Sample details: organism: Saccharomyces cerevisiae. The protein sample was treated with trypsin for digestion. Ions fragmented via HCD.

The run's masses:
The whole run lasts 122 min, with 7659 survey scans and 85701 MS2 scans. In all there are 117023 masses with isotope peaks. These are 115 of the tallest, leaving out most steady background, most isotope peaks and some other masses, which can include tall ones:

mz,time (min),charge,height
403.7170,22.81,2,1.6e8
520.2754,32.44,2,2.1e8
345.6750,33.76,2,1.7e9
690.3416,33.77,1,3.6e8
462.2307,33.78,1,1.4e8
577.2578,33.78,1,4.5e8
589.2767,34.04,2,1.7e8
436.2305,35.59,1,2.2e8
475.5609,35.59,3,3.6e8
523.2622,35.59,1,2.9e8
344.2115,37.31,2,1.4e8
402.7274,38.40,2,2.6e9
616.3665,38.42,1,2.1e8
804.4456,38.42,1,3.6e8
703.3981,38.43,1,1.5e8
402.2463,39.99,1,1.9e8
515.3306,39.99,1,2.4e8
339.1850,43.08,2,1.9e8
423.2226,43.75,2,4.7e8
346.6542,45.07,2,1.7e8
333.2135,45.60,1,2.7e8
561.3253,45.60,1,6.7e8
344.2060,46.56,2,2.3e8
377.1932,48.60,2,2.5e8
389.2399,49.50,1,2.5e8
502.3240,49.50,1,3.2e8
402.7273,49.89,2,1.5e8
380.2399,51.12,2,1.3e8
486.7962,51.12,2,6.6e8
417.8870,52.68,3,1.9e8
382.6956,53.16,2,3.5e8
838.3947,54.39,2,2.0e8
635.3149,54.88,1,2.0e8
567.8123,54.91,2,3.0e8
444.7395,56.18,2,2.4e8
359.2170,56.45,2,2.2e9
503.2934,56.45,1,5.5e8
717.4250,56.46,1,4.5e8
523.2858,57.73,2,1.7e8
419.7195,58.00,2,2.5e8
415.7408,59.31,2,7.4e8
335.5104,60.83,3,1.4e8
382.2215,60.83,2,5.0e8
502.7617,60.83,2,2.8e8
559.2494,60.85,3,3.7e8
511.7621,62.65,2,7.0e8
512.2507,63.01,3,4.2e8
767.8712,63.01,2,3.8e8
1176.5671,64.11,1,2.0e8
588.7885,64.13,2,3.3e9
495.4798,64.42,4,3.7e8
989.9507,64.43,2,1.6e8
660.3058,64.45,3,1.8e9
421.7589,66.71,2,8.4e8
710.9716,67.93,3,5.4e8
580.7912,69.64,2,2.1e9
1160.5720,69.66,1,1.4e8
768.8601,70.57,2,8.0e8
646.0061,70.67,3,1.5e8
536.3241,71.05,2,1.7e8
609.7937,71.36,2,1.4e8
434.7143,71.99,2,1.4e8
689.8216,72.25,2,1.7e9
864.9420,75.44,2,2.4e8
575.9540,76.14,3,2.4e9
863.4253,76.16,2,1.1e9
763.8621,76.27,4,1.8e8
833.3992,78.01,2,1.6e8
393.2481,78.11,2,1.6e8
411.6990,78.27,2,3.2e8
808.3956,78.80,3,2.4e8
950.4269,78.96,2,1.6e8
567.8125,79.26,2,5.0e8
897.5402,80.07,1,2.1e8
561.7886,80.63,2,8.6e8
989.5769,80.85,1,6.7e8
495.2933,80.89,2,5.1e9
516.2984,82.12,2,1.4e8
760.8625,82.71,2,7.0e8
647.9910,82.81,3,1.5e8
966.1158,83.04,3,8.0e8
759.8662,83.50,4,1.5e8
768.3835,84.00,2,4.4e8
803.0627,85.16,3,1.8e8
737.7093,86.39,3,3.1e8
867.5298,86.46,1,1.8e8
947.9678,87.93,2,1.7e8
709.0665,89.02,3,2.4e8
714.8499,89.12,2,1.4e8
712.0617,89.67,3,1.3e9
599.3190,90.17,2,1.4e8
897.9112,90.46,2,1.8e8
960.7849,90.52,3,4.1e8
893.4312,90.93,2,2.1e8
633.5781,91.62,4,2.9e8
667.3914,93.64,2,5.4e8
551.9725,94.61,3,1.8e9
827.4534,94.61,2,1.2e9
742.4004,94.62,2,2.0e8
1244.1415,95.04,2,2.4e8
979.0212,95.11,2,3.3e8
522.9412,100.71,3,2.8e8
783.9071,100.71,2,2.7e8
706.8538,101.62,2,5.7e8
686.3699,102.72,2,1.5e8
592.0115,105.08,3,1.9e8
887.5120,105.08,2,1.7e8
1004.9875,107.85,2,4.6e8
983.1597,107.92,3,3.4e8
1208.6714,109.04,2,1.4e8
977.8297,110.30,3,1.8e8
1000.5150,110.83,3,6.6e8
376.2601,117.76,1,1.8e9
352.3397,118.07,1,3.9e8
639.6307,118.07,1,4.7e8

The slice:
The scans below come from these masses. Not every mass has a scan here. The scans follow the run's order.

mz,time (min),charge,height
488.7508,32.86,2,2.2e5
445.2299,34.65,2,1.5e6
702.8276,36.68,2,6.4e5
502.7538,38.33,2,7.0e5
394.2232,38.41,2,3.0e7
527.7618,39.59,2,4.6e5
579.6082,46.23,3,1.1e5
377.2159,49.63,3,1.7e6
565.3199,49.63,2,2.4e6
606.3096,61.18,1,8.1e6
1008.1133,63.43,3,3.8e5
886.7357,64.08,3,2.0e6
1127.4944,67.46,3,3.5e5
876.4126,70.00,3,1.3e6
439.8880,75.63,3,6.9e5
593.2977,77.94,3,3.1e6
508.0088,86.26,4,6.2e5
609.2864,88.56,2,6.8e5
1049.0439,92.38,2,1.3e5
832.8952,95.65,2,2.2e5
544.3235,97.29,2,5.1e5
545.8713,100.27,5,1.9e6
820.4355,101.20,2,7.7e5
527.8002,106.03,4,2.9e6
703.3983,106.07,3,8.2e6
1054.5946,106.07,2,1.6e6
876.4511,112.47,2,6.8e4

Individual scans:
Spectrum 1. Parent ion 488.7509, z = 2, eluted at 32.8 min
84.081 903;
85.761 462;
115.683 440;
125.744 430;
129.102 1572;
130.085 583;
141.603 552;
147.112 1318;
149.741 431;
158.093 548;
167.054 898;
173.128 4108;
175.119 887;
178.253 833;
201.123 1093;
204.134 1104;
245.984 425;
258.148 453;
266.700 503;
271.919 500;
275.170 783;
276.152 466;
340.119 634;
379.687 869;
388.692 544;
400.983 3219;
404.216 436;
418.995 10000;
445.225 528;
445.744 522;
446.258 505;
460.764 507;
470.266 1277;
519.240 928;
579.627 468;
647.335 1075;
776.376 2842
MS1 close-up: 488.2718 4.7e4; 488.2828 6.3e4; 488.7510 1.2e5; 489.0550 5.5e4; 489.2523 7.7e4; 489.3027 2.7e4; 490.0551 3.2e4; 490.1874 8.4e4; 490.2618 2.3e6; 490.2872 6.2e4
Possible identities:
1) SLEKDEAGK, 0.99
Explained peaks:
84.081 903 = imm(K-NH3);
85.761 462 = ?;
115.683 440 = ?;
125.744 430 = ?;
129.102 1572 = y1-H2O;
130.085 583 = y1-NH3;
141.603 552 = ?;
147.112 1318 = y1;
149.741 431 = ?;
158.093 548 = ?;
167.054 898 = ?;
173.128 4108 = a2;
175.119 887 = ?;
178.253 833 = ?;
201.123 1093 = b2;
204.134 1104 = y2;
245.984 425 = ?;
258.148 453 = ?;
266.700 503 = ?;
271.919 500 = ?;
275.170 783 = y3;
276.152 466 = ?;
340.119 634 = ?;
379.687 869 = y7-H2O^2;
388.692 544 = y7^2;
400.983 3219 = ?;
404.216 436 = y4;
418.995 10000 = ?;
445.225 528 = ?;
445.744 522 = ?;
446.258 505 = ?;
460.764 507 = ?;
470.266 1277 = ?;
519.240 928 = y5;
579.627 468 = ?;
647.335 1075 = y6;
776.376 2842 = y7

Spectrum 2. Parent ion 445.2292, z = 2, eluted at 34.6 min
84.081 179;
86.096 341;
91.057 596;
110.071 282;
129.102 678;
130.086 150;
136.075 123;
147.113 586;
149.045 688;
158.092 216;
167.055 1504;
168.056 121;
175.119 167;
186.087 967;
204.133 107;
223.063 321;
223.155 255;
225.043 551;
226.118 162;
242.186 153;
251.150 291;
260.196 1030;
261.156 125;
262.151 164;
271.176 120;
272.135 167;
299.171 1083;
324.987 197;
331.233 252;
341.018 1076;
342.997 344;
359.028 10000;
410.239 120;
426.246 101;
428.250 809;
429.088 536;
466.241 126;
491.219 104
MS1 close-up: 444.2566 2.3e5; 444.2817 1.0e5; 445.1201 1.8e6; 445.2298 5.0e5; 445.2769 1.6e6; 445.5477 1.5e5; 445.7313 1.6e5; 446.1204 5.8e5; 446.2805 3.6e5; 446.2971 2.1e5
Possible identities:
1) HLNTYNK, 0.90
Explained peaks:
84.081 179 = imm(K-NH3);
86.096 341 = imm(L/I);
91.057 596 = ?;
110.071 282 = imm(H);
129.102 678 = y1-H2O;
130.086 150 = y1-NH3;
136.075 123 = imm(Y);
147.113 586 = y1;
149.045 688 = ?;
158.092 216 = ?;
167.055 1504 = ?;
168.056 121 = ?;
175.119 167 = ?;
186.087 967 = ?;
204.133 107 = ?;
223.063 321 = ?;
223.155 255 = a2;
225.043 551 = ?;
226.118 162 = ?;
242.186 153 = ?;
251.150 291 = b2;
260.196 1030 = ?;
261.156 125 = y2;
262.151 164 = ?;
271.176 120 = ?;
272.135 167 = ?;
299.171 1083 = ?;
324.987 197 = ?;
331.233 252 = ?;
341.018 1076 = ?;
342.997 344 = ?;
359.028 10000 = ?;
410.239 120 = ?;
426.246 101 = ?;
428.250 809 = ?;
429.088 536 = ?;
466.241 126 = b4;
491.219 104 = ?

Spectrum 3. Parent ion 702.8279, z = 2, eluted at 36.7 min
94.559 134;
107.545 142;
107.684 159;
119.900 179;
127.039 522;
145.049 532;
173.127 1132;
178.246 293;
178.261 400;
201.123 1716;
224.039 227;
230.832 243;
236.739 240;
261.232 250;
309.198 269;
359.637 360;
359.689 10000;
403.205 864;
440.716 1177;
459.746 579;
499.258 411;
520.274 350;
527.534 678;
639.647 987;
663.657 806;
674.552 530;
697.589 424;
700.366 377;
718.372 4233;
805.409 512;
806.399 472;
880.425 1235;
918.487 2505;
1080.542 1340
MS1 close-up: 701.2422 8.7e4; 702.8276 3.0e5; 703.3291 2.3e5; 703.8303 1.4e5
Possible identities: unknown

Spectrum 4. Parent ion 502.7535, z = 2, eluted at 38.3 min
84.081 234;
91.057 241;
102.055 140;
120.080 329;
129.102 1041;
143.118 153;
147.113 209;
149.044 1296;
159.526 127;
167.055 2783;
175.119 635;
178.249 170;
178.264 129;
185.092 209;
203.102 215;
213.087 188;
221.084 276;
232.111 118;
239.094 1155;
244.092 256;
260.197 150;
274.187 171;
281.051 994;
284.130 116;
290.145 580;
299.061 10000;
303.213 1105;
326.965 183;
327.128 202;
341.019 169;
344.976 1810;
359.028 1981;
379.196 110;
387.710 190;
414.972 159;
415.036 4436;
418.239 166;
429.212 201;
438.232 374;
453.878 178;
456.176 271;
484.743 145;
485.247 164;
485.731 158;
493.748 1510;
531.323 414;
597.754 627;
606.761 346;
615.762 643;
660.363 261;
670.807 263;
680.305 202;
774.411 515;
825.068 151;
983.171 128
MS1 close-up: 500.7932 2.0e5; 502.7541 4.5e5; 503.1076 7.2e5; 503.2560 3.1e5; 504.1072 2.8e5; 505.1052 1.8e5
Possible identities:
1) ETNELDKR, 0.99
Explained peaks:
84.081 234 = imm(K-NH3);
91.057 241 = ?;
102.055 140 = a1;
120.080 329 = ?;
129.102 1041 = ?;
143.118 153 = ?;
147.113 209 = ?;
149.044 1296 = ?;
159.526 127 = ?;
167.055 2783 = ?;
175.119 635 = y1;
178.249 170 = ?;
178.264 129 = ?;
185.092 209 = ?;
203.102 215 = a2;
213.087 188 = b2-H2O;
221.084 276 = ?;
232.111 118 = ?;
239.094 1155 = ?;
244.092 256 = ?;
260.197 150 = ?;
274.187 171 = ?;
281.051 994 = ?;
284.130 116 = ?;
290.145 580 = ?;
299.061 10000 = ?;
303.213 1105 = y2;
326.965 183 = ?;
327.128 202 = b3-H2O;
341.019 169 = ?;
344.976 1810 = ?;
359.028 1981 = ?;
379.196 110 = y6-NH3^2;
387.710 190 = y6^2;
414.972 159 = ?;
415.036 4436 = ?;
418.239 166 = y3;
429.212 201 = ?;
438.232 374 = y7^2;
453.878 178 = ?;
456.176 271 = b4-H2O;
484.743 145 = ?;
485.247 164 = ?;
485.731 158 = ?;
493.748 1510 = p-H2O^2;
531.323 414 = y4;
597.754 627 = ?;
606.761 346 = ?;
615.762 643 = ?;
660.363 261 = y5;
670.807 263 = ?;
680.305 202 = ?;
774.411 515 = y6;
825.068 151 = ?;
983.171 128 = ?

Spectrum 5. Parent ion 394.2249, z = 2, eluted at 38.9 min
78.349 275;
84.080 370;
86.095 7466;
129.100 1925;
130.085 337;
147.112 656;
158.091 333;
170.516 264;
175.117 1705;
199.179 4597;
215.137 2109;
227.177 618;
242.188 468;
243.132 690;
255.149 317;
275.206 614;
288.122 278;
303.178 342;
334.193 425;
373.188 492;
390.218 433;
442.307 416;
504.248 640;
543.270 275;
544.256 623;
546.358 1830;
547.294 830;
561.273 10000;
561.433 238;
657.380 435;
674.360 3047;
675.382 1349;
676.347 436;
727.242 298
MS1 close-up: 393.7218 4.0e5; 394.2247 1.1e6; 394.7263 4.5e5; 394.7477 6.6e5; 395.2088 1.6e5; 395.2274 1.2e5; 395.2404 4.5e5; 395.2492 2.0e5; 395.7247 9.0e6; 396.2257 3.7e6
Possible identities:
1) IIGNSQR, 0.99
Explained peaks:
78.349 275 = ?;
84.080 370 = ?;
86.095 7466 = imm(L/I);
129.100 1925 = ?;
130.085 337 = ?;
147.112 656 = ?;
158.091 333 = y1-NH3;
170.516 264 = ?;
175.117 1705 = y1;
199.179 4597 = a2;
215.137 2109 = ?;
227.177 618 = b2;
242.188 468 = ?;
243.132 690 = ?;
255.149 317 = ?;
275.206 614 = ?;
288.122 278 = ?;
303.178 342 = y2;
334.193 425 = ?;
373.188 492 = y3-NH3;
390.218 433 = ?;
442.307 416 = ?;
504.248 640 = y4;
543.270 275 = y5-H2O;
544.256 623 = y5-NH3;
546.358 1830 = ?;
547.294 830 = ?;
561.273 10000 = y5;
561.433 238 = ?;
657.380 435 = ?;
674.360 3047 = y6;
675.382 1349 = ?;
676.347 436 = ?;
727.242 298 = ?

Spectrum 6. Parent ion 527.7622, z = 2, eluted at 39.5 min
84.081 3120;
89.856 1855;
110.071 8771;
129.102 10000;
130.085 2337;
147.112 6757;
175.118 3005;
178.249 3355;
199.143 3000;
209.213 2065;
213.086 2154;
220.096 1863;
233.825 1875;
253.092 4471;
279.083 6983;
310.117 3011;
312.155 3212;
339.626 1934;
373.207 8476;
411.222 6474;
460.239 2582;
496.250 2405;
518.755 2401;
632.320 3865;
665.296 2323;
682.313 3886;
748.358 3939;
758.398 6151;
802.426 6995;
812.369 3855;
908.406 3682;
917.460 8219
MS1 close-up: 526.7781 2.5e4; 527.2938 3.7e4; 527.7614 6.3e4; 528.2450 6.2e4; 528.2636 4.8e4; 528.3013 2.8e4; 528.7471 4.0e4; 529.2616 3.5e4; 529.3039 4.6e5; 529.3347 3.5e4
Possible identities:
1) HDGIATSPEK, 0.99
Explained peaks:
84.081 3120 = imm(K-NH3);
89.856 1855 = ?;
110.071 8771 = imm(H);
129.102 10000 = y1-H2O;
130.085 2337 = y1-NH3;
147.112 6757 = y1;
175.118 3005 = ?;
178.249 3355 = ?;
199.143 3000 = ?;
209.213 2065 = ?;
213.086 2154 = ?;
220.096 1863 = ?;
233.825 1875 = ?;
253.092 4471 = b2;
279.083 6983 = ?;
310.117 3011 = b3;
312.155 3212 = ?;
339.626 1934 = ?;
373.207 8476 = y3;
411.222 6474 = ?;
460.239 2582 = y4;
496.250 2405 = ?;
518.755 2401 = p-H2O^2;
632.320 3865 = y6;
665.296 2323 = ?;
682.313 3886 = b7;
748.358 3939 = ?;
758.398 6151 = ?;
802.426 6995 = y8;
812.369 3855 = ?;
908.406 3682 = b9;
917.460 8219 = y9

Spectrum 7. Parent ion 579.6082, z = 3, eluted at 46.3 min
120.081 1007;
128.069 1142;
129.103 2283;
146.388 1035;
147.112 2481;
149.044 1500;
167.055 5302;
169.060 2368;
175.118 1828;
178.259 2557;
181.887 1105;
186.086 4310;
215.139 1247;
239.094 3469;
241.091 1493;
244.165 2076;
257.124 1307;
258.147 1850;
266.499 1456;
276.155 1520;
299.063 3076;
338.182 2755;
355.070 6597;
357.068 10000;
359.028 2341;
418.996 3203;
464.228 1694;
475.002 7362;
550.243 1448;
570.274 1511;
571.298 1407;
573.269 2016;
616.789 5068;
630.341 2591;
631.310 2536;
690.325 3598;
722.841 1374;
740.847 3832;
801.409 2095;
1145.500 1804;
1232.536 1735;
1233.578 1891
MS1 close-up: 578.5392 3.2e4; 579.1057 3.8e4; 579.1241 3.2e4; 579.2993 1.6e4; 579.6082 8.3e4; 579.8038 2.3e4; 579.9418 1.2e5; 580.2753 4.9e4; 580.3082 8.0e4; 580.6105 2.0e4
Possible identities:
1) ANATFSSEQGNPKEEK, 0.99
Explained peaks:
120.081 1007 = imm(F);
128.069 1142 = ?;
129.103 2283 = y1-H2O;
146.388 1035 = ?;
147.112 2481 = y1;
149.044 1500 = ?;
167.055 5302 = ?;
169.060 2368 = b2-NH3;
175.118 1828 = ?;
178.259 2557 = ?;
181.887 1105 = ?;
186.086 4310 = b2;
215.139 1247 = ?;
239.094 3469 = ?;
241.091 1493 = ?;
244.165 2076 = ?;
257.124 1307 = b3;
258.147 1850 = y2-H2O;
266.499 1456 = ?;
276.155 1520 = y2;
299.063 3076 = ?;
338.182 2755 = ?;
355.070 6597 = ?;
357.068 10000 = ?;
359.028 2341 = ?;
418.996 3203 = ?;
464.228 1694 = ?;
475.002 7362 = ?;
550.243 1448 = ?;
570.274 1511 = ?;
571.298 1407 = ?;
573.269 2016 = y10^2;
616.789 5068 = y11^2;
630.341 2591 = y5;
631.310 2536 = ?;
690.325 3598 = y12^2;
722.841 1374 = ?;
740.847 3832 = y13^2;
801.409 2095 = y7;
1145.500 1804 = ?;
1232.536 1735 = ?;
1233.578 1891 = ?

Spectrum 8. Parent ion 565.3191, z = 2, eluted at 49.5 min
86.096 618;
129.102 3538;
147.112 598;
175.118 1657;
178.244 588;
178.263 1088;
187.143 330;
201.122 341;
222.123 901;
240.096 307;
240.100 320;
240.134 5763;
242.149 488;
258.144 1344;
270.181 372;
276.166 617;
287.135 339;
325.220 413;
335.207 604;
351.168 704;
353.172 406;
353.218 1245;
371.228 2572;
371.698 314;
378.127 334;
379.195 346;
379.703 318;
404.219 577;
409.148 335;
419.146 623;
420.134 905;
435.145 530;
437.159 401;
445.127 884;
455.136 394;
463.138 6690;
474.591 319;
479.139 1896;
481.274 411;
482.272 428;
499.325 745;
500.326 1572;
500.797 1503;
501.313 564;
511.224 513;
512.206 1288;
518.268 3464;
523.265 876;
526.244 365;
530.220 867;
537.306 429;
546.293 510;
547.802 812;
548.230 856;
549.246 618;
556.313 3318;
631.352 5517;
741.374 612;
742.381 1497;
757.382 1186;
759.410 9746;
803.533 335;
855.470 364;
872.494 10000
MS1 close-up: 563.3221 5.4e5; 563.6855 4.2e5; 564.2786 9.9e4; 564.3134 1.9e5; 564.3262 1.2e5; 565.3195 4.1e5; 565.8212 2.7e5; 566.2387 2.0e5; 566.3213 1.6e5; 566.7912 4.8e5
Possible identities:
1) EKIQLNQTR, 0.99
Explained peaks:
86.096 618 = imm(L/I);
129.102 3538 = ?;
147.112 598 = ?;
175.118 1657 = y1;
178.244 588 = ?;
178.263 1088 = ?;
187.143 330 = ?;
201.122 341 = ?;
222.123 901 = ?;
240.096 307 = ?;
240.100 320 = ?;
240.134 5763 = b2-H2O;
242.149 488 = int IQ;
258.144 1344 = b2;
270.181 372 = ?;
276.166 617 = y2;
287.135 339 = ?;
325.220 413 = ?;
335.207 604 = ?;
351.168 704 = ?;
353.172 406 = ?;
353.218 1245 = b3-H2O;
371.228 2572 = b3;
371.698 314 = y6-NH3^2;
378.127 334 = ?;
379.195 346 = ?;
379.703 318 = ?;
404.219 577 = y3;
409.148 335 = ?;
419.146 623 = ?;
420.134 905 = ?;
435.145 530 = ?;
437.159 401 = ?;
445.127 884 = ?;
455.136 394 = ?;
463.138 6690 = ?;
474.591 319 = ?;
479.139 1896 = ?;
481.274 411 = b4-H2O;
482.272 428 = ?;
499.325 745 = ?;
500.326 1572 = ?;
500.797 1503 = y8^2;
501.313 564 = ?;
511.224 513 = ?;
512.206 1288 = ?;
518.268 3464 = y4;
523.265 876 = ?;
526.244 365 = ?;
530.220 867 = ?;
537.306 429 = ?;
546.293 510 = ?;
547.802 812 = ?;
548.230 856 = ?;
549.246 618 = ?;
556.313 3318 = p-H2O^2;
631.352 5517 = y5;
741.374 612 = ?;
742.381 1497 = y6-NH3;
757.382 1186 = ?;
759.410 9746 = y6;
803.533 335 = ?;
855.470 364 = y7-NH3;
872.494 10000 = y7

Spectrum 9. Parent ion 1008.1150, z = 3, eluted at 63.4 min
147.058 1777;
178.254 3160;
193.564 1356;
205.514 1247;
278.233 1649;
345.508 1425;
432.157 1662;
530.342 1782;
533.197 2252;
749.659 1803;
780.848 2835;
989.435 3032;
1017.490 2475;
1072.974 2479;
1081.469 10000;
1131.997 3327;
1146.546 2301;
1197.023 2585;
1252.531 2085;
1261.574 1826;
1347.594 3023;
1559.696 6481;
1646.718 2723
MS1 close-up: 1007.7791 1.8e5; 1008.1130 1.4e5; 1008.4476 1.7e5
Possible identities:
1) VDLC[+71.0371]QETPSTETSPDSNEGGDEEQKVR as its M+1 isotope, 0.90
Explained peaks:
147.058 1777 = ?;
178.254 3160 = ?;
193.564 1356 = ?;
205.514 1247 = ?;
278.233 1649 = ?;
345.508 1425 = ?;
432.157 1662 = ?;
530.342 1782 = y4;
533.197 2252 = int C[+71.0371]QET;
749.659 1803 = ?;
780.848 2835 = ?;
989.435 3032 = y18^2;
1017.490 2475 = y9;
1072.974 2479 = y20-NH3^2;
1081.469 10000 = y20^2;
1131.997 3327 = y21^2;
1146.546 2301 = y10;
1197.023 2585 = ?;
1252.531 2085 = ?;
1261.574 1826 = ?;
1347.594 3023 = y12;
1559.696 6481 = b14;
1646.718 2723 = y15

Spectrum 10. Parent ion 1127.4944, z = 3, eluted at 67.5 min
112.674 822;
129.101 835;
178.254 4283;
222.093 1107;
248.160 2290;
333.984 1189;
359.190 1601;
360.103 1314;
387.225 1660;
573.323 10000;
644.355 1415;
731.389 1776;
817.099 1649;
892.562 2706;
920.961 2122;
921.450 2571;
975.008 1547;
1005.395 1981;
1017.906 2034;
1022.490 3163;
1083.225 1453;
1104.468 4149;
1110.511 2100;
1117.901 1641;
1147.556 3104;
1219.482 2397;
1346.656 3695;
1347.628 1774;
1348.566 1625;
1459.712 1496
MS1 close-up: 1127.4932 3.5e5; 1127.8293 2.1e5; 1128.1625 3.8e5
Possible identities:
1) [Acetyl]-SNEVDRM[Oxidation]DVDEDESQNIAQSSNQSAPVETK, 0.90
Explained peaks:
112.674 822 = ?;
129.101 835 = y1-H2O;
178.254 4283 = ?;
222.093 1107 = ?;
248.160 2290 = y2;
333.984 1189 = ?;
359.190 1601 = y3-H2O;
360.103 1314 = int DED;
387.225 1660 = ?;
573.323 10000 = y5;
644.355 1415 = y6;
731.389 1776 = y7;
817.099 1649 = ?;
892.562 2706 = ?;
920.961 2122 = ?;
921.450 2571 = ?;
975.008 1547 = ?;
1005.395 1981 = b8;
1017.906 2034 = b17^2;
1022.490 3163 = ?;
1083.225 1453 = ?;
1104.468 4149 = b9;
1110.511 2100 = ?;
1117.901 1641 = ?;
1147.556 3104 = y11;
1219.482 2397 = b10;
1346.656 3695 = y13;
1347.628 1774 = ?;
1348.566 1625 = ?;
1459.712 1496 = y14

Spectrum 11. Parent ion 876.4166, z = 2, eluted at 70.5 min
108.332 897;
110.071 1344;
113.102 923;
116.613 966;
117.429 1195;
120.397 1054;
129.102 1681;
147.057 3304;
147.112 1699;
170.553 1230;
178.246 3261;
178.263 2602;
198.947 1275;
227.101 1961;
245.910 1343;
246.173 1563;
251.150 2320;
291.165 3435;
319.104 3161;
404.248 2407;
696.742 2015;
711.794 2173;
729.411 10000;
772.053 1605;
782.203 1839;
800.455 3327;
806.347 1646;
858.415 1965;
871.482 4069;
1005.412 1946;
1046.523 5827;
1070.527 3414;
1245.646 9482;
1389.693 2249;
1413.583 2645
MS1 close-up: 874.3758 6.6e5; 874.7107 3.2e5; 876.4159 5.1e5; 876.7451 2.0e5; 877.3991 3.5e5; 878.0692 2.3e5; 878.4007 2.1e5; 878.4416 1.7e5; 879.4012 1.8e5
Possible identities:
1) TSC[+71.0371]GSPNYAAPEVISGK, 0.90
Explained peaks:
108.332 897 = ?;
110.071 1344 = ?;
113.102 923 = ?;
116.613 966 = ?;
117.429 1195 = ?;
120.397 1054 = ?;
129.102 1681 = y1-H2O;
147.057 3304 = ?;
147.112 1699 = y1;
170.553 1230 = ?;
178.246 3261 = ?;
178.263 2602 = ?;
198.947 1275 = ?;
227.101 1961 = int PE;
245.910 1343 = ?;
246.173 1563 = ?;
251.150 2320 = ?;
291.165 3435 = y3;
319.104 3161 = int SC[+71.0371]G;
404.248 2407 = y4;
696.742 2015 = ?;
711.794 2173 = ?;
729.411 10000 = y7;
772.053 1605 = ?;
782.203 1839 = ?;
800.455 3327 = y8;
806.347 1646 = ?;
858.415 1965 = ?;
871.482 4069 = y9;
1005.412 1946 = b10-H2O;
1046.523 5827 = ?;
1070.527 3414 = ?;
1245.646 9482 = y12;
1389.693 2249 = y14;
1413.583 2645 = ?

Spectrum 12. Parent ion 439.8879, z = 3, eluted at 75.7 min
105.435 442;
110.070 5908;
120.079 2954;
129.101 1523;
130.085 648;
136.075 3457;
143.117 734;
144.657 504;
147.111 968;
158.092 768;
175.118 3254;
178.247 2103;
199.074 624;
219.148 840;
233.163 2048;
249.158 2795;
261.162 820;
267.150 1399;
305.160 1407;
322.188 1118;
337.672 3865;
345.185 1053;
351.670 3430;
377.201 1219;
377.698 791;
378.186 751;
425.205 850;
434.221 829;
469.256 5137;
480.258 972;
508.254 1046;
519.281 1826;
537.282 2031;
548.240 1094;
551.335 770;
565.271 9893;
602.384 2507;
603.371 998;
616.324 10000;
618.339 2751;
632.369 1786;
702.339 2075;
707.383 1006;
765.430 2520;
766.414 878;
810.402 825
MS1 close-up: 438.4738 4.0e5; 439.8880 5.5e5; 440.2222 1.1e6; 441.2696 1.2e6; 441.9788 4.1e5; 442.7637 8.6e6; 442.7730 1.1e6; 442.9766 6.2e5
Possible identities:
1) RSTYGHFFFR, 0.99
Explained peaks:
105.435 442 = ?;
110.070 5908 = imm(H);
120.079 2954 = imm(F);
129.101 1523 = ?;
130.085 648 = ?;
136.075 3457 = imm(Y);
143.117 734 = ?;
144.657 504 = ?;
147.111 968 = ?;
158.092 768 = y1-NH3;
175.118 3254 = y1;
178.247 2103 = ?;
199.074 624 = ?;
219.148 840 = ?;
233.163 2048 = ?;
249.158 2795 = ?;
261.162 820 = ?;
267.150 1399 = ?;
305.160 1407 = y2-NH3;
322.188 1118 = y2;
337.672 3865 = ?;
345.185 1053 = b3;
351.670 3430 = b6^2;
377.201 1219 = y5^2;
377.698 791 = ?;
378.186 751 = ?;
425.205 850 = b7^2;
434.221 829 = ?;
469.256 5137 = y3;
480.258 972 = a4;
508.254 1046 = b4;
519.281 1826 = ?;
537.282 2031 = a5;
548.240 1094 = b5-NH3;
551.335 770 = ?;
565.271 9893 = b5;
602.384 2507 = ?;
603.371 998 = ?;
616.324 10000 = y4;
618.339 2751 = ?;
632.369 1786 = ?;
702.339 2075 = b6;
707.383 1006 = ?;
765.430 2520 = ?;
766.414 878 = ?;
810.402 825 = y6

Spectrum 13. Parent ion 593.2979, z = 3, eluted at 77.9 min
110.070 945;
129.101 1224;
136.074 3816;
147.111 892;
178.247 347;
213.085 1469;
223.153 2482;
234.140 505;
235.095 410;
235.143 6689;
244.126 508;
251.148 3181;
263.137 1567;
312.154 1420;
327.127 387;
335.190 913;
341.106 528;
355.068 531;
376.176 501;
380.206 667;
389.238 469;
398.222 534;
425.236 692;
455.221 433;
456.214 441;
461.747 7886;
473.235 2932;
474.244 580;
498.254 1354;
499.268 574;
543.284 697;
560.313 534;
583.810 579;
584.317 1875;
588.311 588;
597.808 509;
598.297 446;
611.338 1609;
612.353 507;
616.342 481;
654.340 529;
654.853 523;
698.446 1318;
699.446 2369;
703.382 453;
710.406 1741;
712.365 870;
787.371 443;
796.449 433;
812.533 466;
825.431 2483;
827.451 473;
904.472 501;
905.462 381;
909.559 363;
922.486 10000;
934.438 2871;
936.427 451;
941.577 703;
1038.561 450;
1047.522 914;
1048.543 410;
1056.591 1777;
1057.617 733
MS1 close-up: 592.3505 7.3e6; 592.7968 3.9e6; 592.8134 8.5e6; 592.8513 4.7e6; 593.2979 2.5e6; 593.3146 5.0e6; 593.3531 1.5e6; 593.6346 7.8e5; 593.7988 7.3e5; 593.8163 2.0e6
Possible identities: unknown
Several fragments fit a peptide of similar m/z: HLFWQPNDK (2+), giving 251.148 = b2 | 398.222 = b3 | 473.235 = y4 | 787.371 = y6 | 934.438 = y7 | 1047.522 = y8

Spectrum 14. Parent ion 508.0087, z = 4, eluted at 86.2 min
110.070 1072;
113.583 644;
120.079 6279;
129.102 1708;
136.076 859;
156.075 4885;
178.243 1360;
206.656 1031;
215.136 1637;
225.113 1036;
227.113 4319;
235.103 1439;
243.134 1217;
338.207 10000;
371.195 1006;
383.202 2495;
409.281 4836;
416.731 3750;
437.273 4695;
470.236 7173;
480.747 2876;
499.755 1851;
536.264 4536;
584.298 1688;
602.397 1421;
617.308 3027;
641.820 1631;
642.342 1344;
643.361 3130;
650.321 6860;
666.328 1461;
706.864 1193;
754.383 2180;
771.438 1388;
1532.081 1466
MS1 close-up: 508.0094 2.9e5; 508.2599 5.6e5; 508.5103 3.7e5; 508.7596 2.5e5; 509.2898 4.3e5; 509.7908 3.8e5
Possible identities:
1) LKDNHATYQLDLFSGVAH, 0.90
Explained peaks:
110.070 1072 = imm(H);
113.583 644 = ?;
120.079 6279 = imm(F);
129.102 1708 = ?;
136.076 859 = imm(Y);
156.075 4885 = y1;
178.243 1360 = ?;
206.656 1031 = ?;
215.136 1637 = ?;
225.113 1036 = ?;
227.113 4319 = y2;
235.103 1439 = ?;
243.134 1217 = ?;
338.207 10000 = ?;
371.195 1006 = ?;
383.202 2495 = y4;
409.281 4836 = ?;
416.731 3750 = ?;
437.273 4695 = ?;
470.236 7173 = y5;
480.747 2876 = ?;
499.755 1851 = ?;
536.264 4536 = b9^2;
584.298 1688 = b10-NH3^2;
602.397 1421 = ?;
617.308 3027 = y6;
641.820 1631 = ?;
642.342 1344 = ?;
643.361 3130 = ?;
650.321 6860 = b11^2;
666.328 1461 = ?;
706.864 1193 = b12^2;
754.383 2180 = ?;
771.438 1388 = ?;
1532.081 1466 = ?

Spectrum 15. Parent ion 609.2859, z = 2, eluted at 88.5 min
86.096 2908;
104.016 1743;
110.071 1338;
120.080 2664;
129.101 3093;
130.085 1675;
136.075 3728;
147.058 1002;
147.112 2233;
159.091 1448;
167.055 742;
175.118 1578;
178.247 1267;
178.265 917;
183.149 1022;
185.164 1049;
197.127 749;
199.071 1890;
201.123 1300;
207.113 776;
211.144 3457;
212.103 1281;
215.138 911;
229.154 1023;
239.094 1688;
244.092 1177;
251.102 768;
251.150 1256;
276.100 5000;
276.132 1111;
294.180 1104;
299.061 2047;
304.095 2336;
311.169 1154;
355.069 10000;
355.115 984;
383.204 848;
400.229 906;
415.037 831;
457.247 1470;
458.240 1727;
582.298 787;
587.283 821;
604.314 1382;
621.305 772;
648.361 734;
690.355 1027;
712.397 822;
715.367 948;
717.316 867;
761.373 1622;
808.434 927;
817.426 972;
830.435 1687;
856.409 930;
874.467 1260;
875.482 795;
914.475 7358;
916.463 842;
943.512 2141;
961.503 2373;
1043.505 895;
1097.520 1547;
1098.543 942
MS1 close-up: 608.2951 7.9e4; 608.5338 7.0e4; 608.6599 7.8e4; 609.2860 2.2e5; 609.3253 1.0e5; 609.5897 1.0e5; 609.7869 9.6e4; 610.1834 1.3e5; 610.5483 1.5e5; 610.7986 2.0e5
Possible identities:
1) C[+71.0371]EPNVFYFK, 0.90
Explained peaks:
86.096 2908 = ?;
104.016 1743 = ?;
110.071 1338 = ?;
120.080 2664 = imm(F);
129.101 3093 = y1-H2O;
130.085 1675 = y1-NH3;
136.075 3728 = imm(Y);
147.058 1002 = a1;
147.112 2233 = y1;
159.091 1448 = ?;
167.055 742 = ?;
175.118 1578 = ?;
178.247 1267 = ?;
178.265 917 = ?;
183.149 1022 = ?;
185.164 1049 = ?;
197.127 749 = ?;
199.071 1890 = ?;
201.123 1300 = ?;
207.113 776 = ?;
211.144 3457 = ?;
212.103 1281 = ?;
215.138 911 = ?;
229.154 1023 = ?;
239.094 1688 = ?;
244.092 1177 = ?;
251.102 768 = ?;
251.150 1256 = ?;
276.100 5000 = a2;
276.132 1111 = ?;
294.180 1104 = y2;
299.061 2047 = ?;
304.095 2336 = b2;
311.169 1154 = int PNV;
355.069 10000 = ?;
355.115 984 = ?;
383.204 848 = ?;
400.229 906 = ?;
415.037 831 = ?;
457.247 1470 = y3;
458.240 1727 = int PNVF;
582.298 787 = ?;
587.283 821 = y4-NH3;
604.314 1382 = y4;
621.305 772 = int PNVFY;
648.361 734 = ?;
690.355 1027 = ?;
712.397 822 = ?;
715.367 948 = ?;
717.316 867 = ?;
761.373 1622 = ?;
808.434 927 = ?;
817.426 972 = y6;
830.435 1687 = ?;
856.409 930 = ?;
874.467 1260 = ?;
875.482 795 = ?;
914.475 7358 = y7;
916.463 842 = ?;
943.512 2141 = ?;
961.503 2373 = ?;
1043.505 895 = y8;
1097.520 1547 = ?;
1098.543 942 = ?

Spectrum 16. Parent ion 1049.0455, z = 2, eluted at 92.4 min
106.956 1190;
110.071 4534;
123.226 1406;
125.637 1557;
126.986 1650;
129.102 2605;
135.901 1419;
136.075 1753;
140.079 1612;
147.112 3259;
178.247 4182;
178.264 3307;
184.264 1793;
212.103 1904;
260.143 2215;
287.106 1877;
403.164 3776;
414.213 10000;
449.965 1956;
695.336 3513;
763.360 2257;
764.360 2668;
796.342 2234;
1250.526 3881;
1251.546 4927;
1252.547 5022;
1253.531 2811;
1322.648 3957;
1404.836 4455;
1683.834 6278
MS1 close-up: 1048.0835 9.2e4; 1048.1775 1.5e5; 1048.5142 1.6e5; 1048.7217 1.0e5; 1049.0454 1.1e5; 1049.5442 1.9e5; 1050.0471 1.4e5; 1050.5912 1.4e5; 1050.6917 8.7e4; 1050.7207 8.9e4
Possible identities: not identified

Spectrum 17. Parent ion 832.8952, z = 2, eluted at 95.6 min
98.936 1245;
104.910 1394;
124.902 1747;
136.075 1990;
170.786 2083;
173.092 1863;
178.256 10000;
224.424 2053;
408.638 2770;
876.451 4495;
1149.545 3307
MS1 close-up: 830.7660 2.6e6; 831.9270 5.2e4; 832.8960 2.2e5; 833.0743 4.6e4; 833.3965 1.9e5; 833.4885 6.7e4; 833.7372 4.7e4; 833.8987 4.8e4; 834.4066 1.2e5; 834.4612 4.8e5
Possible identities:
1) ATVDEC[+71.0371]VLADFDPAK, 0.60
Explained peaks:
98.936 1245 = ?;
104.910 1394 = ?;
124.902 1747 = ?;
136.075 1990 = ?;
170.786 2083 = ?;
173.092 1863 = b2;
178.256 10000 = ?;
224.424 2053 = ?;
408.638 2770 = ?;
876.451 4495 = y8;
1149.545 3307 = y10

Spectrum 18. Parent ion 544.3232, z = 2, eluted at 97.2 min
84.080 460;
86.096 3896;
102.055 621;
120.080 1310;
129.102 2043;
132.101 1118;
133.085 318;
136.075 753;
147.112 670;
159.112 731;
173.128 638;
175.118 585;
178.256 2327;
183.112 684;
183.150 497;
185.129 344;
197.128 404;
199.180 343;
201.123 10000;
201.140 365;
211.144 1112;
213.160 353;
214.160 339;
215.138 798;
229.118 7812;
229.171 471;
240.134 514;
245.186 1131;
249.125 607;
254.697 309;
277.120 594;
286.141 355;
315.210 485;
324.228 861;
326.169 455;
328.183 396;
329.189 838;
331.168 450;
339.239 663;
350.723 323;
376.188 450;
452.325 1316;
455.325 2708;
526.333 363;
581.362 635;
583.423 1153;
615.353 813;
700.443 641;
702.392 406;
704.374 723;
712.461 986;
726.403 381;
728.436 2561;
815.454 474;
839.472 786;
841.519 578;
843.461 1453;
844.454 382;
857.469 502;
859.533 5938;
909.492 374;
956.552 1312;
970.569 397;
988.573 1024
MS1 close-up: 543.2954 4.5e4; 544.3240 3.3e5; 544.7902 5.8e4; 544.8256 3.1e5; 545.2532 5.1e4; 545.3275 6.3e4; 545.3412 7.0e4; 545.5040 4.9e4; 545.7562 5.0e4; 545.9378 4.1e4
Possible identities:
1) VEFEKPLLL, 0.99
Explained peaks:
84.080 460 = imm(K-NH3);
86.096 3896 = imm(L/I);
102.055 621 = imm(E);
120.080 1310 = imm(F);
129.102 2043 = ?;
132.101 1118 = y1;
133.085 318 = ?;
136.075 753 = ?;
147.112 670 = ?;
159.112 731 = ?;
173.128 638 = ?;
175.118 585 = ?;
178.256 2327 = ?;
183.112 684 = ?;
183.150 497 = int PL-CO;
185.129 344 = ?;
197.128 404 = ?;
199.180 343 = ?;
201.123 10000 = a2;
201.140 365 = ?;
211.144 1112 = int PL;
213.160 353 = ?;
214.160 339 = ?;
215.138 798 = ?;
229.118 7812 = b2;
229.171 471 = ?;
240.134 514 = ?;
245.186 1131 = y2;
249.125 607 = int EF-CO;
254.697 309 = ?;
277.120 594 = int EF;
286.141 355 = ?;
315.210 485 = ?;
324.228 861 = int PLL;
326.169 455 = ?;
328.183 396 = ?;
329.189 838 = ?;
331.168 450 = ?;
339.239 663 = int KPL;
350.723 323 = ?;
376.188 450 = b3;
452.325 1316 = int KPLL;
455.325 2708 = y4;
526.333 363 = ?;
581.362 635 = ?;
583.423 1153 = y5;
615.353 813 = ?;
700.443 641 = ?;
702.392 406 = ?;
704.374 723 = ?;
712.461 986 = y6;
726.403 381 = ?;
728.436 2561 = ?;
815.454 474 = ?;
839.472 786 = ?;
841.519 578 = y7-H2O;
843.461 1453 = b7;
844.454 382 = ?;
857.469 502 = ?;
859.533 5938 = y7;
909.492 374 = ?;
956.552 1312 = b8;
970.569 397 = y8-H2O;
988.573 1024 = y8

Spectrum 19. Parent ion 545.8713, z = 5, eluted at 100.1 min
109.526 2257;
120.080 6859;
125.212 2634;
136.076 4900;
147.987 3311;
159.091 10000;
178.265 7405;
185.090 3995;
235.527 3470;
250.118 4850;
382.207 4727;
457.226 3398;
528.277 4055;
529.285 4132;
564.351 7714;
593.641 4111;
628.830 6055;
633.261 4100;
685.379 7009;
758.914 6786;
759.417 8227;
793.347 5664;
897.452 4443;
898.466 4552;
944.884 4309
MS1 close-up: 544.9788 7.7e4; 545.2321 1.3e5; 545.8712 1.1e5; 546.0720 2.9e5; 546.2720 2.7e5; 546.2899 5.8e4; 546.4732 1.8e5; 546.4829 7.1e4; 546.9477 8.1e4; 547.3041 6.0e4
Possible identities:
1) FDNQQWINYFLHTGHLHIEGQK, 0.60
Explained peaks:
109.526 2257 = ?;
120.080 6859 = imm(F);
125.212 2634 = ?;
136.076 4900 = imm(Y);
147.987 3311 = ?;
159.091 10000 = imm(W);
178.265 7405 = ?;
185.090 3995 = ?;
235.527 3470 = ?;
250.118 4850 = ?;
382.207 4727 = ?;
457.226 3398 = ?;
528.277 4055 = ?;
529.285 4132 = ?;
564.351 7714 = ?;
593.641 4111 = ?;
628.830 6055 = y11^2;
633.261 4100 = b5;
685.379 7009 = y12^2;
758.914 6786 = y13^2;
759.417 8227 = y13^2 iso1;
793.347 5664 = ?;
897.452 4443 = y15^2;
898.466 4552 = ?;
944.884 4309 = ?

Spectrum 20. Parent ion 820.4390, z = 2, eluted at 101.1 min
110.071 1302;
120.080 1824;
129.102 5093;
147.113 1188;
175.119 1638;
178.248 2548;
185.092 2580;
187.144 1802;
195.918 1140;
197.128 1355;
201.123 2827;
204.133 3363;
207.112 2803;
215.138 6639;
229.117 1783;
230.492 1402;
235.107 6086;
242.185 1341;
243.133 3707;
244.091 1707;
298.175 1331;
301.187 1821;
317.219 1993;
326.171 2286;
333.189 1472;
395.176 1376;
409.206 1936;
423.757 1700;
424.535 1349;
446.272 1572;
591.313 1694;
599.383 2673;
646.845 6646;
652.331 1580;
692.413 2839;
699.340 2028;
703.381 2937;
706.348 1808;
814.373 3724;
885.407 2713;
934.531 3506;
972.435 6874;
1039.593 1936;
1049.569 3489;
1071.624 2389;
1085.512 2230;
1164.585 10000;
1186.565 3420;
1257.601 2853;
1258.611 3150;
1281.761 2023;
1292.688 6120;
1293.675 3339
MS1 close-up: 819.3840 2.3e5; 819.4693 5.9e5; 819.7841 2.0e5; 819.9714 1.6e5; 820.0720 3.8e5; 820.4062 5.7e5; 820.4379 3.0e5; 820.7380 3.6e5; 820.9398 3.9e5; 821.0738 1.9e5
Possible identities:
1) SFIKDDLEFVISAR, 0.99
Explained peaks:
110.071 1302 = ?;
120.080 1824 = imm(F);
129.102 5093 = ?;
147.113 1188 = ?;
175.119 1638 = y1;
178.248 2548 = ?;
185.092 2580 = ?;
187.144 1802 = ?;
195.918 1140 = ?;
197.128 1355 = ?;
201.123 2827 = ?;
204.133 3363 = ?;
207.112 2803 = a2;
215.138 6639 = ?;
229.117 1783 = ?;
230.492 1402 = ?;
235.107 6086 = b2;
242.185 1341 = ?;
243.133 3707 = ?;
244.091 1707 = ?;
298.175 1331 = ?;
301.187 1821 = ?;
317.219 1993 = ?;
326.171 2286 = ?;
333.189 1472 = y3;
395.176 1376 = ?;
409.206 1936 = ?;
423.757 1700 = ?;
424.535 1349 = ?;
446.272 1572 = y4;
591.313 1694 = b5;
599.383 2673 = ?;
646.845 6646 = y11^2;
652.331 1580 = ?;
692.413 2839 = y6;
699.340 2028 = ?;
703.381 2937 = y12^2;
706.348 1808 = b6;
814.373 3724 = ?;
885.407 2713 = ?;
934.531 3506 = y8;
972.435 6874 = ?;
1039.593 1936 = ?;
1049.569 3489 = y9;
1071.624 2389 = ?;
1085.512 2230 = ?;
1164.585 10000 = y10;
1186.565 3420 = ?;
1257.601 2853 = ?;
1258.611 3150 = ?;
1281.761 2023 = ?;
1292.688 6120 = y11;
1293.675 3339 = ?

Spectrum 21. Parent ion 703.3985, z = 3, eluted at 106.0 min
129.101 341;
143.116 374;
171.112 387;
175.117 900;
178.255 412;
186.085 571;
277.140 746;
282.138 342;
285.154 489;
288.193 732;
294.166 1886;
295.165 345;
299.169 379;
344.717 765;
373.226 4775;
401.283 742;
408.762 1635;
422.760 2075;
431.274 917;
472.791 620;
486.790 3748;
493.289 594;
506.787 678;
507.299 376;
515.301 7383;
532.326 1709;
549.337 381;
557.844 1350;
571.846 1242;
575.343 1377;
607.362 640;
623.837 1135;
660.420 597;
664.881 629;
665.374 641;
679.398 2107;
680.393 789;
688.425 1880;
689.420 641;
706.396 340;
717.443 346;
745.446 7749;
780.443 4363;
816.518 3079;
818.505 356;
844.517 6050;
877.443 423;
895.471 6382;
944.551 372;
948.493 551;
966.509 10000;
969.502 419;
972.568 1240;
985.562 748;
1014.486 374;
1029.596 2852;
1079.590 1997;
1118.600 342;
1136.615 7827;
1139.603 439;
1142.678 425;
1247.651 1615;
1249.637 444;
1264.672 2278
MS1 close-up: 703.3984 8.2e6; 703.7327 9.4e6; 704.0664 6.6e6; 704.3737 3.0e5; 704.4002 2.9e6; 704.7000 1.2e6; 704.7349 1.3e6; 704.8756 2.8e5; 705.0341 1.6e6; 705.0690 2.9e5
Possible identities:
1) HRPIALGVQGLADTFMLLR, 0.99
Explained peaks:
129.101 341 = ?;
143.116 374 = ?;
171.112 387 = int LG;
175.117 900 = y1;
178.255 412 = ?;
186.085 571 = ?;
277.140 746 = b2-NH3;
282.138 342 = ?;
285.154 489 = int GVQ;
288.193 732 = ?;
294.166 1886 = b2;
295.165 345 = ?;
299.169 379 = int QGL;
344.717 765 = b6^2;
373.226 4775 = b7^2;
401.283 742 = y3;
408.762 1635 = ?;
422.760 2075 = b8^2;
431.274 917 = ?;
472.791 620 = ?;
486.790 3748 = b9^2;
493.289 594 = ?;
506.787 678 = b10-NH3^2;
507.299 376 = ?;
515.301 7383 = b10^2;
532.326 1709 = y4;
549.337 381 = ?;
557.844 1350 = ?;
571.846 1242 = b11^2;
575.343 1377 = b5;
607.362 640 = b12^2;
623.837 1135 = y11-H2O^2;
660.420 597 = ?;
664.881 629 = b13^2;
665.374 641 = ?;
679.398 2107 = y5;
680.393 789 = ?;
688.425 1880 = b6;
689.420 641 = ?;
706.396 340 = b14-H2O^2;
717.443 346 = ?;
745.446 7749 = b7;
780.443 4363 = y6;
816.518 3079 = a8;
818.505 356 = ?;
844.517 6050 = b8;
877.443 423 = ?;
895.471 6382 = y7;
944.551 372 = ?;
948.493 551 = y8-H2O;
966.509 10000 = y8;
969.502 419 = ?;
972.568 1240 = b9;
985.562 748 = ?;
1014.486 374 = ?;
1029.596 2852 = b10;
1079.590 1997 = y9;
1118.600 342 = y10-H2O;
1136.615 7827 = y10;
1139.603 439 = ?;
1142.678 425 = b11;
1247.651 1615 = y11-NH3;
1249.637 444 = ?;
1264.672 2278 = y11

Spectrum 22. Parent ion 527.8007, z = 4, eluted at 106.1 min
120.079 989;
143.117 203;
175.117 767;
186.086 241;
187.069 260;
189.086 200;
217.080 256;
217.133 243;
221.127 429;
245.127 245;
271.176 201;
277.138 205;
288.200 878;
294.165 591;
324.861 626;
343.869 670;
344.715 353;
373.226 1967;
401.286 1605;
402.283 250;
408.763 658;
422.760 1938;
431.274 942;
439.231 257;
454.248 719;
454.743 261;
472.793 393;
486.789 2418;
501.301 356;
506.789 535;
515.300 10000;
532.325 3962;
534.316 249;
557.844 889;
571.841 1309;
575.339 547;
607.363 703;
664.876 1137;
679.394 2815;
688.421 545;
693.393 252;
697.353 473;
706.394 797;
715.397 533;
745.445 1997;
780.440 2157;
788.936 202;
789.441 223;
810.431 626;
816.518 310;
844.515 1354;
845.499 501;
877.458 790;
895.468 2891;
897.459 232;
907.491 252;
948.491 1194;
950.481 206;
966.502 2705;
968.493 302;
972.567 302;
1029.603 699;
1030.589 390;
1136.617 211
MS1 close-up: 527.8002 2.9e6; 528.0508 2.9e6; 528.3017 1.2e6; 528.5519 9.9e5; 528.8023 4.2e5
Same neutral mass as scan 21, in a different charge state and at about the same time. The peaks in common include scan 21's y1, y3, y4, y5, y6, y7, y8 and y10.
Possible identities:
1) HRPIALGVQGLADTFMLLR, 0.99
Explained peaks:
120.079 989 = imm(F);
143.117 203 = ?;
175.117 767 = y1;
186.086 241 = int QG;
187.069 260 = int AD;
189.086 200 = int DT-CO;
217.080 256 = int DT;
217.133 243 = ?;
221.127 429 = ?;
245.127 245 = ?;
271.176 201 = y2-NH3;
277.138 205 = b2-NH3;
288.200 878 = y2;
294.165 591 = b2;
324.861 626 = b9^3;
343.869 670 = b10^3;
344.715 353 = b6^2;
373.226 1967 = b7^2;
401.286 1605 = y3;
402.283 250 = ?;
408.763 658 = ?;
422.760 1938 = b8^2;
431.274 942 = ?;
439.231 257 = y7-H2O^2;
454.248 719 = ?;
454.743 261 = ?;
472.793 393 = ?;
486.789 2418 = b9^2;
501.301 356 = ?;
506.789 535 = b10-NH3^2;
515.300 10000 = b10^2;
532.325 3962 = y4;
534.316 249 = ?;
557.844 889 = ?;
571.841 1309 = b11^2;
575.339 547 = b5;
607.363 703 = b12^2;
664.876 1137 = b13^2;
679.394 2815 = y5;
688.421 545 = b6;
693.393 252 = ?;
697.353 473 = ?;
706.394 797 = b14-H2O^2;
715.397 533 = b14^2;
745.445 1997 = b7;
780.440 2157 = y6;
788.936 202 = b15^2;
789.441 223 = b15^2 iso1;
810.431 626 = ?;
816.518 310 = a8;
844.515 1354 = b8;
845.499 501 = ?;
877.458 790 = y7-H2O;
895.468 2891 = y7;
897.459 232 = ?;
907.491 252 = ?;
948.491 1194 = y8-H2O;
950.481 206 = ?;
966.502 2705 = y8;
968.493 302 = ?;
972.567 302 = b9;
1029.603 699 = b10;
1030.589 390 = ?;
1136.617 211 = y10

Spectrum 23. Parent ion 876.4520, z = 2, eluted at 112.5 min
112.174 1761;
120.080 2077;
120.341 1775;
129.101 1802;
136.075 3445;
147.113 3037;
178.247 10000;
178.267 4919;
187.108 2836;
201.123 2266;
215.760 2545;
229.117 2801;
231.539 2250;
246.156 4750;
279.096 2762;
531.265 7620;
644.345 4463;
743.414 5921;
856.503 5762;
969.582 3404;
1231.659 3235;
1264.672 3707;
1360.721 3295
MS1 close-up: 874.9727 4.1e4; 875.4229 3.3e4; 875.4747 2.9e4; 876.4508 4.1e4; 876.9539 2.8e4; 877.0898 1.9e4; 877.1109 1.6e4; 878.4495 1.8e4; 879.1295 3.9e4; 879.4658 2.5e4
Possible identities:
1) DYIEDFLLVIGGNQR, 0.99
Explained peaks:
112.174 1761 = ?;
120.080 2077 = imm(F);
120.341 1775 = ?;
129.101 1802 = ?;
136.075 3445 = imm(Y);
147.113 3037 = ?;
178.247 10000 = ?;
178.267 4919 = ?;
187.108 2836 = ?;
201.123 2266 = ?;
215.760 2545 = ?;
229.117 2801 = ?;
231.539 2250 = ?;
246.156 4750 = ?;
279.096 2762 = b2;
531.265 7620 = y5;
644.345 4463 = y6;
743.414 5921 = y7;
856.503 5762 = y8;
969.582 3404 = y9;
1231.659 3235 = y11;
1264.672 3707 = ?;
1360.721 3295 = y12

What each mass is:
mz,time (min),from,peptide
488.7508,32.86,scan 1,SLEKDEAGK
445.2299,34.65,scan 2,HLNTYNK
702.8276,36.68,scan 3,no label
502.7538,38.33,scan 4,ETNELDKR
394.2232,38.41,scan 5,IIGNSQR
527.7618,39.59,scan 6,HDGIATSPEK
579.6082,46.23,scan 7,ANATFSSEQGNPKEEK
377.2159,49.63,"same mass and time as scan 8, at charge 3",EKIQLNQTR
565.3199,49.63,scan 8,EKIQLNQTR
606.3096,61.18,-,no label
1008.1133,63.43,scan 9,VDLC[+71.0371]QETPSTETSPDSNEGGDEEQKVR as its M+1 isotope
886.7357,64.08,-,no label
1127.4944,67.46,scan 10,[Acetyl]-SNEVDRM[Oxidation]DVDEDESQNIAQSSNQSAPVETK
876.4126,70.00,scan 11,TSC[+71.0371]GSPNYAAPEVISGK
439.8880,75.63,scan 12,RSTYGHFFFR
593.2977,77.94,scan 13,no label
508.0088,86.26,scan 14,LKDNHATYQLDLFSGVAH
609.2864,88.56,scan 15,C[+71.0371]EPNVFYFK
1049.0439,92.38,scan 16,no label
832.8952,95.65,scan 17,ATVDEC[+71.0371]VLADFDPAK (uncertain)
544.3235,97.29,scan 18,VEFEKPLLL
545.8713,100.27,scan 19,FDNQQWINYFLHTGHLHIEGQK (uncertain)
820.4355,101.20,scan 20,SFIKDDLEFVISAR
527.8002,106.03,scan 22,HRPIALGVQGLADTFMLLR
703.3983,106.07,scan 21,HRPIALGVQGLADTFMLLR
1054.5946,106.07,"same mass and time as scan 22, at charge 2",HRPIALGVQGLADTFMLLR
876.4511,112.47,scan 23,DYIEDFLLVIGGNQR